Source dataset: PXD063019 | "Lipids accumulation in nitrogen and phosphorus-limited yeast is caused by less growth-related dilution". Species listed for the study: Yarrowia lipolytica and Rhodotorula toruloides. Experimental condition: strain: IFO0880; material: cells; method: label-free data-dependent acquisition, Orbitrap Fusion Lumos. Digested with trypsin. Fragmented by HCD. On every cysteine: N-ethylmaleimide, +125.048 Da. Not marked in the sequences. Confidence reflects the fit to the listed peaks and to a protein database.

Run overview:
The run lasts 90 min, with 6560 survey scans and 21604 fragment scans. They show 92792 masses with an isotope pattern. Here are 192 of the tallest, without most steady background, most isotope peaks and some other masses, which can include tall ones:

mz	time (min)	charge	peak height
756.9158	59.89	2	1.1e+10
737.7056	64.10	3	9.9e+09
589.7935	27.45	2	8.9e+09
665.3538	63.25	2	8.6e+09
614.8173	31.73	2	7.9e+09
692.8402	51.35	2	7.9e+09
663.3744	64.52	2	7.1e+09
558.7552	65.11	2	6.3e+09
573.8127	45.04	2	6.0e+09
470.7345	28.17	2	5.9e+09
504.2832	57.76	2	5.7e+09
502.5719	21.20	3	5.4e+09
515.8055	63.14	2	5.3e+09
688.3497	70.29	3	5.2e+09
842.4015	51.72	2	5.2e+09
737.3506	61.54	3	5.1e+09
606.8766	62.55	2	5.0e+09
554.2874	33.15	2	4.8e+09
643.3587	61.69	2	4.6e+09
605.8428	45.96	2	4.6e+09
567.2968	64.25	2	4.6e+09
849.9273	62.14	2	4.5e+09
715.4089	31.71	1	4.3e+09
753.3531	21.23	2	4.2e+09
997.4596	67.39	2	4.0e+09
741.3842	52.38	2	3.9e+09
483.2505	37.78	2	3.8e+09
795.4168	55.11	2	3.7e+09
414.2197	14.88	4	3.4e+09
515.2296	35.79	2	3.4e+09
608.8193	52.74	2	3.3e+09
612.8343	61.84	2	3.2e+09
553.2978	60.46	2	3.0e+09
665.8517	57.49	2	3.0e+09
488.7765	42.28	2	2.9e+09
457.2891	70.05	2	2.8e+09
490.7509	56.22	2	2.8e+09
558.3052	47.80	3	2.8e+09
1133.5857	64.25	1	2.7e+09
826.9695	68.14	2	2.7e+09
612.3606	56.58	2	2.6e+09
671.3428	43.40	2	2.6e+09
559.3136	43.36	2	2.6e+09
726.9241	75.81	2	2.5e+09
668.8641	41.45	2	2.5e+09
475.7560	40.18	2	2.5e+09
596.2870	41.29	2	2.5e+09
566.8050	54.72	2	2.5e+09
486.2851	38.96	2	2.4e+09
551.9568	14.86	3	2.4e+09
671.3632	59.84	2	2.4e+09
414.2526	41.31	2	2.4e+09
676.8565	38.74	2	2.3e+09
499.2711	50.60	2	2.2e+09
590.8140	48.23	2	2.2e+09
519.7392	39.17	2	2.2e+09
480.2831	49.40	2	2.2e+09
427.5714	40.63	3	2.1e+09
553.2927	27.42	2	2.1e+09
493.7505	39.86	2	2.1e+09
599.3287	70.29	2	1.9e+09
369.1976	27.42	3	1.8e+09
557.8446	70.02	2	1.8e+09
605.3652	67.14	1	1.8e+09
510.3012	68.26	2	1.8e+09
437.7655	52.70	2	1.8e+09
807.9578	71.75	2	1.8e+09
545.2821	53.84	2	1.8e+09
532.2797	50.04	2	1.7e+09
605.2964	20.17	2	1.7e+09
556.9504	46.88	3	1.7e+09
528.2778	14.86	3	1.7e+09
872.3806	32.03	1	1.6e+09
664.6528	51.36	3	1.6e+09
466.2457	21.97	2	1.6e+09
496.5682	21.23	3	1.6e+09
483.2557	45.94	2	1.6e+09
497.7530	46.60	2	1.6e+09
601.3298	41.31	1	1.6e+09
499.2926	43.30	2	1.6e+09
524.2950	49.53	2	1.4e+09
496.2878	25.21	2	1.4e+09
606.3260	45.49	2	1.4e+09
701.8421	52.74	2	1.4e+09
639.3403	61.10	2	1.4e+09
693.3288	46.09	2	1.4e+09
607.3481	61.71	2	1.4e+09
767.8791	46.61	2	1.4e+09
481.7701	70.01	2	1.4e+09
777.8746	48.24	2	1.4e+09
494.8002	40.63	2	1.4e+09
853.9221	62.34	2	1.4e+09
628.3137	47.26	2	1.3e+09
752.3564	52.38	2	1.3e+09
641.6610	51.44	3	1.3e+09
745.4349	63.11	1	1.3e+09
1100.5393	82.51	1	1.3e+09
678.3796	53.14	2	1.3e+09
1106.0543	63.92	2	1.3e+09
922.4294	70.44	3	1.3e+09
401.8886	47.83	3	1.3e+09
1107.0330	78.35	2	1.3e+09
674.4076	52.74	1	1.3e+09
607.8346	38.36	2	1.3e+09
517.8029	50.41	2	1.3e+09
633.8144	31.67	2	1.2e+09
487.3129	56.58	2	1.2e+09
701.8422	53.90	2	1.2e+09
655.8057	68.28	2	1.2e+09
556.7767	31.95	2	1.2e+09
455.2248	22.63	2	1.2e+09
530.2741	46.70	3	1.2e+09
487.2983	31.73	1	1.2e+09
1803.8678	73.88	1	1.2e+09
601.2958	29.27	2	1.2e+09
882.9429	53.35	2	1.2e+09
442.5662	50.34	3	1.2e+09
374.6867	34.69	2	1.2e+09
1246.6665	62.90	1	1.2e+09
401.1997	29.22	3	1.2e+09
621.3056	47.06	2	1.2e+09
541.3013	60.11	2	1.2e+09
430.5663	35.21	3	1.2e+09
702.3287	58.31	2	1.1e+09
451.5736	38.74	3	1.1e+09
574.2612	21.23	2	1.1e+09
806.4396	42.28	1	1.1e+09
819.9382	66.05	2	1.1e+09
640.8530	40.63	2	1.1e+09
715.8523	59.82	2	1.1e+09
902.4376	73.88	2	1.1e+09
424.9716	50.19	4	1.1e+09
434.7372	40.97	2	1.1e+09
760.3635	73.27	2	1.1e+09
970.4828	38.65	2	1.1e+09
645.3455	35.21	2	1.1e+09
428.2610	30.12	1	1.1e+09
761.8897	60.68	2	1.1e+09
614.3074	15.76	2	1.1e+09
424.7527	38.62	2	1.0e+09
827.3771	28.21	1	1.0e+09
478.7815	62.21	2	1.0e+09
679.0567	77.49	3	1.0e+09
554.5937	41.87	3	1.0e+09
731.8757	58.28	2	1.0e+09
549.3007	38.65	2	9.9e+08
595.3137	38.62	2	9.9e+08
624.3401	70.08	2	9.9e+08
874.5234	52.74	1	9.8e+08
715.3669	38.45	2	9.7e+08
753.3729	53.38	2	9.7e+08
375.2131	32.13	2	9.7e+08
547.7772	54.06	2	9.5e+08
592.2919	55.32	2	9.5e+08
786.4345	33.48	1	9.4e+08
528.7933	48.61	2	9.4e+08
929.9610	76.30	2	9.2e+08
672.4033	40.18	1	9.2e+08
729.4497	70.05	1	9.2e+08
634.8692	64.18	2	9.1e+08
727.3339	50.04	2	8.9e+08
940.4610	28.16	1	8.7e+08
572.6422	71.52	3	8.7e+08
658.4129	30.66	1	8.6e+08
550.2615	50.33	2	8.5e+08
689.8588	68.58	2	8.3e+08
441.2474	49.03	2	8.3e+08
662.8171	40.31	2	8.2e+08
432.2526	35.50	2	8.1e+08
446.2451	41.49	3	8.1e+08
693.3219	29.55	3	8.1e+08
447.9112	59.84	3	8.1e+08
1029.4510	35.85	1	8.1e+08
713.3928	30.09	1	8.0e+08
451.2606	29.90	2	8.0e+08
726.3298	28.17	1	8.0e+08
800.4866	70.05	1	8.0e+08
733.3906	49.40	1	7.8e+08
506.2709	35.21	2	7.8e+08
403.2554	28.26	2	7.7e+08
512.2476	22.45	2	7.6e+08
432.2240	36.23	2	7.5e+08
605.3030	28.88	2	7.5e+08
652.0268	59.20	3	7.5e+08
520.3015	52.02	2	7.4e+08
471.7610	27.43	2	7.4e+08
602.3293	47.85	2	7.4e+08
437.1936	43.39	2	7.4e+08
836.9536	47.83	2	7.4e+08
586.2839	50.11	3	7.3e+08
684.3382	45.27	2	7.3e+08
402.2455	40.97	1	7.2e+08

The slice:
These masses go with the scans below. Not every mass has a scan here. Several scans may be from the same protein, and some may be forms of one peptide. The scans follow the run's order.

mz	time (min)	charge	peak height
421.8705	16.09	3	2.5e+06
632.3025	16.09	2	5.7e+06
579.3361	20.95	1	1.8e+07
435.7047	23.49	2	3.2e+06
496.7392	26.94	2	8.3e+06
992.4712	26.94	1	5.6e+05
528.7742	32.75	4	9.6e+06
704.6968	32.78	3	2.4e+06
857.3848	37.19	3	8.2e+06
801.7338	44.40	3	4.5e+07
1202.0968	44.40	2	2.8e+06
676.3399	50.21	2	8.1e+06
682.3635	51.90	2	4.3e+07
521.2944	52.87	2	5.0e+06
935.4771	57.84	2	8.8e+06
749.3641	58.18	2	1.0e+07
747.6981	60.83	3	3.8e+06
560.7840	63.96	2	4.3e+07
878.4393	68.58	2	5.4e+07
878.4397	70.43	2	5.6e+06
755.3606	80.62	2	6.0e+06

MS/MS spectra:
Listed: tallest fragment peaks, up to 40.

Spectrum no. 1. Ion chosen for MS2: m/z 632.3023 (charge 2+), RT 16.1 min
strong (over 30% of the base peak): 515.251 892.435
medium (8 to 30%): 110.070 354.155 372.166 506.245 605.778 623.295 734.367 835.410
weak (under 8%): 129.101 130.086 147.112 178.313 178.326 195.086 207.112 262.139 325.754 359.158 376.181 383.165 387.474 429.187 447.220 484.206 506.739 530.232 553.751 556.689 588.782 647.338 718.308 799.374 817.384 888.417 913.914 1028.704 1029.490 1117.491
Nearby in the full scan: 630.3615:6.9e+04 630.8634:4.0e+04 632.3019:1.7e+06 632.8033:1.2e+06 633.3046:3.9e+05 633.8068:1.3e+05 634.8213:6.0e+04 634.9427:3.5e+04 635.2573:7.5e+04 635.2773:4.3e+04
Best hit: SFHGTSTVANDK
Probability correct: 99%
Fragment assignments: {"imm. H": 110.070, "y1-H2O": 129.101, "y1-NH3": 130.086, "y1": 147.112, "int. HG": 195.086, "a2": 207.112, "y2": 262.139, "b3-H2O": 354.155, "y3-NH3": 359.158, "b3": 372.166, "y3": 376.181, "int. HGTS": 383.165, "b4": 429.187, "y4": 447.220, "y10-H2O^2": 506.245, "y10-NH3^2": 506.739, "y10^2": 515.251, "b5": 530.232, "y11^2": 588.782, "parent-H2O^2": 623.295, "y6": 647.338, "b7": 718.308, "y7": 734.367, "b8-H2O": 799.374, "b8": 817.384, "y8": 835.410, "b9": 888.417, "y9": 892.435, "y10": 1029.490, "b11": 1117.491}

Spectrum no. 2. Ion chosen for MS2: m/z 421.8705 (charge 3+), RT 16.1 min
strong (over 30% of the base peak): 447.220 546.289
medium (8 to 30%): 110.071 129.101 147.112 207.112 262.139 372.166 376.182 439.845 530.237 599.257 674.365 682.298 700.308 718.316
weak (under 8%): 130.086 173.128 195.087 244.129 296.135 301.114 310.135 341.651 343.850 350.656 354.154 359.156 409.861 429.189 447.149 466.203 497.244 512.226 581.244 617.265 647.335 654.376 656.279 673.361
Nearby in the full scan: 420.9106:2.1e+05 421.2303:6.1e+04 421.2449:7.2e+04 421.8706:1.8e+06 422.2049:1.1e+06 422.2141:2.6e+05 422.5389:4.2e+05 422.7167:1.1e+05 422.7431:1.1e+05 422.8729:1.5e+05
Same neutral mass as scan 1, in a different charge state and at about the same time. The peaks in common include scan 1's b4, b5, b7, y1, y2, y3, y4 and y6.
Best hit: SFHGTSTVANDK
Probability correct: 99%
Fragment assignments: {"imm. H": 110.071, "y1-H2O": 129.101, "y1-NH3": 130.086, "y1": 147.112, "int. HG": 195.087, "a2": 207.112, "y2-H2O": 244.129, "y2": 262.139, "int. HGT": 296.135, "int. AND": 301.114, "b7-H2O^2": 350.656, "b3-H2O": 354.154, "y3-NH3": 359.156, "b3": 372.166, "y3": 376.182, "b4": 429.189, "y4": 447.220, "b5-H2O": 512.226, "b5": 530.237, "y5": 546.289, "b6-H2O": 599.257, "b6": 617.265, "y6": 647.335, "b7-H2O": 700.308, "b7": 718.316}

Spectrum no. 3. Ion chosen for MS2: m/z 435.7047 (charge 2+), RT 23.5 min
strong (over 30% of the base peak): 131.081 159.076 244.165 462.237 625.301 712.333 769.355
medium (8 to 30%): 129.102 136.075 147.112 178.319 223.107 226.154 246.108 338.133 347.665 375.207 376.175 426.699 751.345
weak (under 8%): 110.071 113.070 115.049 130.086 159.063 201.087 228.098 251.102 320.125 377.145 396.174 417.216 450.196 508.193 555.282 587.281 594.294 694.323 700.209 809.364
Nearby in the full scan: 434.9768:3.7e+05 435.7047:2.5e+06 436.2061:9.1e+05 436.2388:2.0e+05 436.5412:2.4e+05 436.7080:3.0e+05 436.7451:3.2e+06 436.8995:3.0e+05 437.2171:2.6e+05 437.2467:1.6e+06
Best hit: TGSYSMPK
Probability correct: 99%
Fragment assignments: {"y1-H2O": 129.102, "y1-NH3": 130.086, "a2": 131.081, "imm. Y": 136.075, "y1": 147.112, "b2": 159.076, "y4-NH3^2": 223.107, "y2-H2O": 226.154, "b3-H2O": 228.098, "y2": 244.165, "b3": 246.108, "int. SY": 251.102, "int. SYS-H2O": 320.125, "int. SYS": 338.133, "y6-H2O^2": 347.665, "y3": 375.207, "y7-H2O^2": 376.175, "parent-H2O^2": 426.699, "y4": 462.237, "y5": 625.301, "y6-H2O": 694.323, "y6": 712.333, "y7-H2O": 751.345, "y7": 769.355}

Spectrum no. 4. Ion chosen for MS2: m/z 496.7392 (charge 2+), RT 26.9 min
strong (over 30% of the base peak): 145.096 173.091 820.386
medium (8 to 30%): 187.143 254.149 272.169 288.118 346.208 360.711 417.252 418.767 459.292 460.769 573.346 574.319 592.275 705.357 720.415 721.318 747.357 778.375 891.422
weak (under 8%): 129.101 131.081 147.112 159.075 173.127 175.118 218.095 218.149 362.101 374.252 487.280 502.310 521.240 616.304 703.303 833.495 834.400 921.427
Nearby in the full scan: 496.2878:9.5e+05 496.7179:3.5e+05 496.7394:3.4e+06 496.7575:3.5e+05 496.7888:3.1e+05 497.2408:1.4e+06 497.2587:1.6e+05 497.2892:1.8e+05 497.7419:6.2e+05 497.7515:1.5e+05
Best hit: TADMDIQAK
Probability correct: 99%
Fragment assignments: {"y1-H2O": 129.101, "a2": 145.096, "y1": 147.112, "b2": 173.091, "y2": 218.149, "b3": 288.118, "y3": 346.208, "int. DMD": 362.101, "y4": 459.292, "y5": 574.319, "y6": 705.357, "y7": 820.386, "y8": 891.422}

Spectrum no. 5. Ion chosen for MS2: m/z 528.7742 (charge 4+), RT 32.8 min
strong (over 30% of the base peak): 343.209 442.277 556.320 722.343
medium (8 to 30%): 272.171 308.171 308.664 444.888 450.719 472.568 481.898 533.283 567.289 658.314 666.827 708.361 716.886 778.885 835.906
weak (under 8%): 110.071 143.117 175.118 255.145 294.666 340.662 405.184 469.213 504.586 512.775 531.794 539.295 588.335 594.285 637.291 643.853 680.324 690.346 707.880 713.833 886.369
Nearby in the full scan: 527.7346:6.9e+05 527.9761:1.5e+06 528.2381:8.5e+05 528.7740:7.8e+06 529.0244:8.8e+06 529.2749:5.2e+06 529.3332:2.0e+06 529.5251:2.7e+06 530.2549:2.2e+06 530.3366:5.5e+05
Best hit: VAHGPAM[Oxidation]EQIHQQINVAPR
Probability correct: 99%
Fragment assignments: {"imm. H": 110.071, "a2": 143.117, "y1": 175.118, "y2-NH3": 255.145, "y2": 272.171, "b3": 308.171, "b7^2": 340.662, "y3": 343.209, "b8^2": 405.184, "y4": 442.277, "b9^2": 469.213, "b13^3": 481.898, "parent-CH4SO^4": 512.775, "y9^2": 531.794, "b6": 533.283, "y5-NH3": 539.295, "y5": 556.320, "y10^2": 588.335, "b11^2": 594.285, "y11-NH3^2": 643.853, "b12^2": 658.314, "b7": 680.324, "y12-H2O^2": 707.880, "b13-NH3^2": 713.833, "y12^2": 716.886, "b13^2": 722.343, "b14^2": 778.885, "b15^2": 835.906}

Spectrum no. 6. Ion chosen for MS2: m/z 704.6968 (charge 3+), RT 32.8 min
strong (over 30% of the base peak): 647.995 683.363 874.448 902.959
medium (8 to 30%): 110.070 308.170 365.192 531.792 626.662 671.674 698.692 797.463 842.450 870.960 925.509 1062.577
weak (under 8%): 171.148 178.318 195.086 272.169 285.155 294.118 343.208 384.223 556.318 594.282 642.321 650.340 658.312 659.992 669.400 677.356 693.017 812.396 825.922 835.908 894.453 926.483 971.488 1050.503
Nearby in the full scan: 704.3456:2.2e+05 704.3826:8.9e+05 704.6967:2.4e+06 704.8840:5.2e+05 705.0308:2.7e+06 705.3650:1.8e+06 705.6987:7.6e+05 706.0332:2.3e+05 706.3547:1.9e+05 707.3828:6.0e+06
Same neutral mass as scan 5, in a different charge state and at about the same time. Shared peaks include that scan's b3, b11^2, b12^2, b15^2, y2, y3, y5 and y9^2.
Best hit: VAHGPAM[Oxidation]EQIHQQINVAPR
Probability correct: 99%
Fragment assignments: {"imm. H": 110.070, "int. HG": 195.086, "y2": 272.169, "int. NVA": 285.155, "b3": 308.170, "y3": 343.208, "b4": 365.192, "y9^2": 531.792, "y5": 556.318, "b11^2": 594.282, "y17^3": 647.995, "b12^2": 658.312, "y6": 669.400, "y18^3": 671.674, "parent-CH4SO^3": 683.363, "parent-H2O^3": 698.692, "y7": 797.463, "y14^2": 825.922, "b15^2": 835.908, "y15-CH4SO^2": 842.450, "y16-CH4SO^2": 870.960, "y15^2": 874.448, "y16-NH3^2": 894.453, "y16^2": 902.959, "y8": 925.509, "y17^2": 971.488, "b10": 1050.503, "y9": 1062.577}

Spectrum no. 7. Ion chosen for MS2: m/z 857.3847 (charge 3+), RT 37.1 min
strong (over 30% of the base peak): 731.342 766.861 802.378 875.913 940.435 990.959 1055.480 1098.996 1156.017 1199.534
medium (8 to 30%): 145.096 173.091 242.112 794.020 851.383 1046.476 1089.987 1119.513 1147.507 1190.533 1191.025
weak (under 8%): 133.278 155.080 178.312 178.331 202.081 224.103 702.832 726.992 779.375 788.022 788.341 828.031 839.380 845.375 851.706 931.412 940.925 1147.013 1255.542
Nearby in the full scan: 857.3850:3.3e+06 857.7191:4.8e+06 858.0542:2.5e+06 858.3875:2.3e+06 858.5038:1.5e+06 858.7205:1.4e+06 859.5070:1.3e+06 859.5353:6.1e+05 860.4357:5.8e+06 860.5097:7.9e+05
Best hit: ATSNSETEFAAGREPNEMSRPTTS
Probability correct: 99%
Fragment assignments: {"a2": 145.096, "b2-H2O": 155.080, "b2": 173.091, "int. SN": 202.081, "b3-H2O": 242.112, "y12^2": 702.832, "y13^2": 731.342, "y14^2": 766.861, "y7": 779.375, "y15^2": 802.378, "parent-H2O^3": 851.383, "parent-NH3^3": 851.706, "y16^2": 875.913, "y17^2": 940.435, "y18^2": 990.959, "y19-H2O^2": 1046.476, "y19^2": 1055.480, "y20-H2O^2": 1089.987, "y20^2": 1098.996, "y10": 1119.513, "y21-H2O^2": 1147.013, "y21-NH3^2": 1147.507, "y21^2": 1156.017, "y22-H2O^2": 1190.533, "y22-NH3^2": 1191.025, "y22^2": 1199.534}

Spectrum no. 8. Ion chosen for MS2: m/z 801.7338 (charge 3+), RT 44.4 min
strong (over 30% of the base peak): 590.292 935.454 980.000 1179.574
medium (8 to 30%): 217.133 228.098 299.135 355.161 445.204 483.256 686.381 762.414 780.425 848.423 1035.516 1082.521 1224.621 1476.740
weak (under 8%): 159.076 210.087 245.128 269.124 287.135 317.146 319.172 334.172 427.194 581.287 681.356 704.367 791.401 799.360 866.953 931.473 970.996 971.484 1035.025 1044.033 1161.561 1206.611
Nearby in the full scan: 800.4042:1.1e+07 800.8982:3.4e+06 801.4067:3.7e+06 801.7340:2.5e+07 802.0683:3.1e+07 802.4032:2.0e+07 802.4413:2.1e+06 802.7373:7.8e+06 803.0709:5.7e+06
Best hit: ASSAQPEQKPTVPFSGSGNTLSGR
Probability correct: 99%
Fragment assignments: {"b2": 159.076, "int. PF-CO": 217.133, "b3-H2O": 228.098, "int. PF": 245.128, "int. SAQ-H2O": 269.124, "int. SAQ": 287.135, "b4-H2O": 299.135, "b4": 317.146, "y3": 319.172, "int. QPE": 355.161, "b5-H2O": 427.194, "b5": 445.204, "int. PEQK": 483.256, "y12-H2O^2": 581.287, "y12^2": 590.292, "int. PEQKPT": 681.356, "y7": 704.367, "y8": 791.401, "b8": 799.360, "y9": 848.423, "y17^2": 866.953, "y18^2": 931.473, "y10": 935.454, "y19-H2O^2": 970.996, "y19-NH3^2": 971.484, "y19^2": 980.000, "y20-H2O^2": 1035.025, "y20-NH3^2": 1035.516, "y20^2": 1044.033, "y11": 1082.521, "y12-H2O": 1161.561, "y12": 1179.574, "b12-H2O": 1206.611, "b12": 1224.621, "y15": 1476.740}

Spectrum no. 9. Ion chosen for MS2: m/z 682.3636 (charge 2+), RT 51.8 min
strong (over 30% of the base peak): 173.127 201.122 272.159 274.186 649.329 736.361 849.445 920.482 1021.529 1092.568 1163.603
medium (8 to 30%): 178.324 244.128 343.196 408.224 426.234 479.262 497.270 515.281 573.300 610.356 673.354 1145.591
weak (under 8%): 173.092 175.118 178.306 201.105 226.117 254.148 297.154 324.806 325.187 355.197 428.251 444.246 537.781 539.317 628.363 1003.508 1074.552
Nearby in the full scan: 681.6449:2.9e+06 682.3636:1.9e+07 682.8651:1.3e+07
Best hit: TVAATALSPYDVR
Probability correct: 99%
Fragment assignments: {"int. AT": 173.092, "a2": 173.127, "y1": 175.118, "b2": 201.122, "int. AAT-H2O": 226.117, "int. AAT": 244.128, "b3-H2O": 254.148, "b3": 272.159, "y2": 274.186, "b4-H2O": 325.187, "b4": 343.196, "b5-H2O": 426.234, "b5": 444.246, "b6-H2O": 497.270, "b6": 515.281, "y10-H2O^2": 537.781, "y11-H2O^2": 573.300, "b7-H2O": 610.356, "b7": 628.363, "y5": 649.329, "parent-H2O^2": 673.354, "y6": 736.361, "y7": 849.445, "y8": 920.482, "y9": 1021.529, "y10-H2O": 1074.552, "y10": 1092.568, "y11-H2O": 1145.591, "y11": 1163.603}

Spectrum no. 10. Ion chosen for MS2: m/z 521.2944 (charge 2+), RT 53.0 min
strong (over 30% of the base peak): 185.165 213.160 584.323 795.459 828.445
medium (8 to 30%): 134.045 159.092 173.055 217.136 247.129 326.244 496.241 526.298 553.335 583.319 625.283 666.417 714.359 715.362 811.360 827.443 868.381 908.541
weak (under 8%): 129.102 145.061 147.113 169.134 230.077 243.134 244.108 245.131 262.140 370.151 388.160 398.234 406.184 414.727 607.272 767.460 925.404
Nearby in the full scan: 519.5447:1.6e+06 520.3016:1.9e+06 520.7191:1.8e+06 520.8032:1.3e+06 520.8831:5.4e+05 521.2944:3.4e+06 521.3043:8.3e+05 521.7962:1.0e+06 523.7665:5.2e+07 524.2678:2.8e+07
Best hit: KPVEVIEID
Probability correct: 98%
Fragment assignments: {"y1": 134.045, "y2": 247.129, "b7^2": 398.234, "b5": 553.335, "b6": 666.417, "a7": 767.460, "b7": 795.459, "b8": 908.541}

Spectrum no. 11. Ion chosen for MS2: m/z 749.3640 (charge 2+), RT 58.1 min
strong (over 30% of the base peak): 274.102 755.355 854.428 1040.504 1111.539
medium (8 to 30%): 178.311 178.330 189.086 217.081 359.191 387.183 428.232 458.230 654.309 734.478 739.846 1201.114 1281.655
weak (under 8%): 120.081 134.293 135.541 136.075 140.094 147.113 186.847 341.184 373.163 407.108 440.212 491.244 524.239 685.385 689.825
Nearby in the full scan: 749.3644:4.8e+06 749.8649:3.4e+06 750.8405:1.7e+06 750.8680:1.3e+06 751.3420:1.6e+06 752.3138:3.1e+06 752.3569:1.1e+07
Best hit: SEGIAWVTYTNEK
Probability correct: 99%
Fragment assignments: {"imm. Y": 136.075, "y1": 147.113, "a2": 189.086, "b2": 217.081, "b3": 274.102, "a4": 359.191, "b4": 387.183, "b5-H2O": 440.212, "b5": 458.230, "y4": 491.244, "y5": 654.309, "y6": 755.355, "y7": 854.428, "y8": 1040.504, "y9": 1111.539, "y11": 1281.655}

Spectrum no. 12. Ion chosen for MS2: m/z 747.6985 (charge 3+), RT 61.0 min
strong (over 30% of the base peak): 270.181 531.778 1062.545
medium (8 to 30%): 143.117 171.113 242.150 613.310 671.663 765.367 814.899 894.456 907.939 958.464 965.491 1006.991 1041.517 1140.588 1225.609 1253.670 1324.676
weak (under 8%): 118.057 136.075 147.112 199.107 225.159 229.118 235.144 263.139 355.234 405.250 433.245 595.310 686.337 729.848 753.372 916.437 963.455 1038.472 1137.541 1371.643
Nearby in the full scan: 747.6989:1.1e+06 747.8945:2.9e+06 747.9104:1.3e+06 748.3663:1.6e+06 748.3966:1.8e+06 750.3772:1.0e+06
Best hit: LDPTWVASPHVGEVDYEAQK
Probability correct: 99%
Fragment assignments: {"imm. Y": 136.075, "y1": 147.112, "b2": 229.118, "y18^3": 671.663, "y12^2": 686.337, "y13^2": 729.848, "y14^2": 765.367, "y15^2": 814.899, "y16^2": 907.939, "y17^2": 958.464, "y8-H2O": 963.455, "y18^2": 1006.991, "y9": 1038.472, "y10": 1137.541, "y12": 1371.643}

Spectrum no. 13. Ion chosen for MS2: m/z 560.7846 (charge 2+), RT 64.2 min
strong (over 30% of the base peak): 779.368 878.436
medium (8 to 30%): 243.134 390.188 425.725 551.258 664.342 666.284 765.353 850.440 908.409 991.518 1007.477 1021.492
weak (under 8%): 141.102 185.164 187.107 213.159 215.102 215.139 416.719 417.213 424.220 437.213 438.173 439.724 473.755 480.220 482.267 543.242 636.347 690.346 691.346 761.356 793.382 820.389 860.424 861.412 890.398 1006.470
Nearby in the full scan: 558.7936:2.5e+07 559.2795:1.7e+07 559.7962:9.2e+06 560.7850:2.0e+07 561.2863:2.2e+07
Best hit: no reliable match

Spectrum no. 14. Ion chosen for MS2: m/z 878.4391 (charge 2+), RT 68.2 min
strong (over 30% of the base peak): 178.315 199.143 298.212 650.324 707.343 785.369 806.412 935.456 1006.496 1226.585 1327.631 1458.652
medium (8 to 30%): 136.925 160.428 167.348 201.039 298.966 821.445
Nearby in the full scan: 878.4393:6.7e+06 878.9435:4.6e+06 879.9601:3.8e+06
Best hit: VVVMTGYAEVGPFGSSR
Probability correct: 99%
Fragment assignments: {"b2": 199.143, "b3": 298.212, "y6": 650.324, "y7": 707.343, "y8": 806.412, "y9": 935.456, "y10": 1006.496, "y12": 1226.585, "y13": 1327.631, "y14": 1458.652}

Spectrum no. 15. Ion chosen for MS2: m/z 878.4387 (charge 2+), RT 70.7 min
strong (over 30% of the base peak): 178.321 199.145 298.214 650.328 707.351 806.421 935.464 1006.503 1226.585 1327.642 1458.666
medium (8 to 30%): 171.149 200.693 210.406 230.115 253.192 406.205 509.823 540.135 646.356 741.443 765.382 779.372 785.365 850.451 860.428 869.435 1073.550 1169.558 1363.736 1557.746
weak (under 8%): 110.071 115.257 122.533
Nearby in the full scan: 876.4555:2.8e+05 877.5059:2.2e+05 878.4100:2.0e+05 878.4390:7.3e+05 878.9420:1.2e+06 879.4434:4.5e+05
Same precursor as scan 14, but 2 min later. The peaks in common include scan 14's y6, y7, y8, y9, y10, y12, y13 and y14.
Best hit: VVVMTGYAEVGPFGSSR
Probability correct: 99%
Fragment assignments: {"a2": 171.149, "b2": 199.145, "b3": 298.214, "y4": 406.205, "y6": 650.328, "y7": 707.351, "y15^2": 779.372, "y8": 806.421, "parent-H2O^2": 869.435, "y9": 935.464, "y10": 1006.503, "y11": 1169.558, "y12": 1226.585, "y13": 1327.642, "y14": 1458.666, "y15": 1557.746}

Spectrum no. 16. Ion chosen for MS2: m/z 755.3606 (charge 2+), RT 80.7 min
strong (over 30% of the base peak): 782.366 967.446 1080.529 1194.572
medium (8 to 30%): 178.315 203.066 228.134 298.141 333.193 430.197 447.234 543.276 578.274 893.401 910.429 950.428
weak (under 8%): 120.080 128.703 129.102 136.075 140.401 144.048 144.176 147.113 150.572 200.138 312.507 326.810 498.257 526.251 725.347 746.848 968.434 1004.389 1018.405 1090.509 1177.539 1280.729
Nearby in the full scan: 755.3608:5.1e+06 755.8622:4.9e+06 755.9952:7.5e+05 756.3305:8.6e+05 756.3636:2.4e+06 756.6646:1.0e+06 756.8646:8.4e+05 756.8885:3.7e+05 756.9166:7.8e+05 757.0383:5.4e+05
Best hit: DSLNLGQGFMNWK
Probability correct: 99%
Fragment assignments: {"imm. F": 120.080, "y1-H2O": 129.102, "y1": 147.113, "int. LN-CO": 200.138, "b2": 203.066, "int. LN": 228.134, "b3-H2O": 298.141, "y2": 333.193, "b4": 430.197, "y3": 447.234, "b5-NH3": 526.251, "b5": 543.276, "y4": 578.274, "y5": 725.347, "parent-NH3^2": 746.848, "y6": 782.366, "y7-NH3": 893.401, "y7": 910.429, "y8-NH3": 950.428, "y8": 967.446, "y9": 1080.529, "b11": 1177.539, "y10": 1194.572}

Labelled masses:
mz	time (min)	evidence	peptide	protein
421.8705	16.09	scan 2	SFHGTSTVANDK	Fatty acid synthase subunit alpha (A0A0K3C4G6)
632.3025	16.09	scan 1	SFHGTSTVANDK	Fatty acid synthase subunit alpha (A0A0K3C4G6)
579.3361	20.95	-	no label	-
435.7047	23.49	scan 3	TGSYSMPK	Fatty acid synthase subunit alpha (A0A0K3C4G6)
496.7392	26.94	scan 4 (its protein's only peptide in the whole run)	TADMDIQAK	Cytochrome b5 heme-binding domain-containing protein (A0A0K3CRC4) (rests on one peptide)
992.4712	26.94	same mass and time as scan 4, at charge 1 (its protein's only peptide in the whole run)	TADMDIQAK	Cytochrome b5 heme-binding domain-containing protein (A0A0K3CRC4) (rests on one peptide)
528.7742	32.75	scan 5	VAHGPAM[Oxidation]EQIHQQINVAPR	Fatty acid synthase subunit alpha (A0A0K3C4G6)
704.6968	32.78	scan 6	VAHGPAM[Oxidation]EQIHQQINVAPR	Fatty acid synthase subunit alpha (A0A0K3C4G6)
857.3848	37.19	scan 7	ATSNSETEFAAGREPNEMSRPTTS	Fatty acid synthase subunit alpha (A0A0K3C4G6)
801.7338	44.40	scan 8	ASSAQPEQKPTVPFSGSGNTLSGR	FGENESH: predicted gene_7.162 protein (A0A0K3CL34)
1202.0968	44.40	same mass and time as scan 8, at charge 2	ASSAQPEQKPTVPFSGSGNTLSGR	FGENESH: predicted gene_7.162 protein (A0A0K3CL34)
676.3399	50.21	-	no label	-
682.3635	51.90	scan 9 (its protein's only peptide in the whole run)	TVAATALSPYDVR	BY PROTMAP: gi|472582012|gb|EMS19714.1| DUF1445 domain containing protein [Rhodosporidium toruloides NP11] gi|647394397|emb|CDR35626.1| RHTO0S01e03554g1_1 [Rhodosporidium toruloides] (A0A0K3CIL3) (rests on one peptide)
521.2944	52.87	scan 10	KPVEVIEID	FGENESH: predicted gene_7.162 protein (A0A0K3CL34)
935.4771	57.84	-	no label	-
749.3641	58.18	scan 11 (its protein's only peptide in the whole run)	SEGIAWVTYTNEK	RRM domain-containing protein (A0A2S9ZW00) (rests on one peptide)
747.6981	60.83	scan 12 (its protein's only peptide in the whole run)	LDPTWVASPHVGEVDYEAQK	BTB domain-containing protein (A0A0K3CP01) (rests on one peptide)
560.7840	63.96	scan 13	no label	-
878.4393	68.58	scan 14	VVVMTGYAEVGPFGSSR	Fatty acid synthase subunit alpha (A0A0K3C4G6)
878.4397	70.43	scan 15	VVVMTGYAEVGPFGSSR	Fatty acid synthase subunit alpha (A0A0K3C4G6)
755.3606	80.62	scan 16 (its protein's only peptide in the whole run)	DSLNLGQGFMNWK	BY PROTMAP: gi|472586077|gb|EMS23619.1| aspartate aminotransferase [Rhodosporidium toruloides NP11] (A0A0K3C775) (rests on one peptide)

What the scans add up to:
- Scans 1, 2, 3, 5, 6, 7, 14 and 15: 5 peptides of Fatty acid synthase subunit alpha (FGENESH: predicted gene_1.360, A0A0K3C4G6). These scans cover residues 2020-2038, 2069-2085, 2399-2422, 2590-2601 and 2777-2784 of its 2928 residues.
- Scans 8 and 10: 2 peptides of FGENESH: predicted gene_7.162 protein (FGENESH: predicted gene_7.162, A0A0K3CL34). These scans cover residues 507-539 of its 539 residues.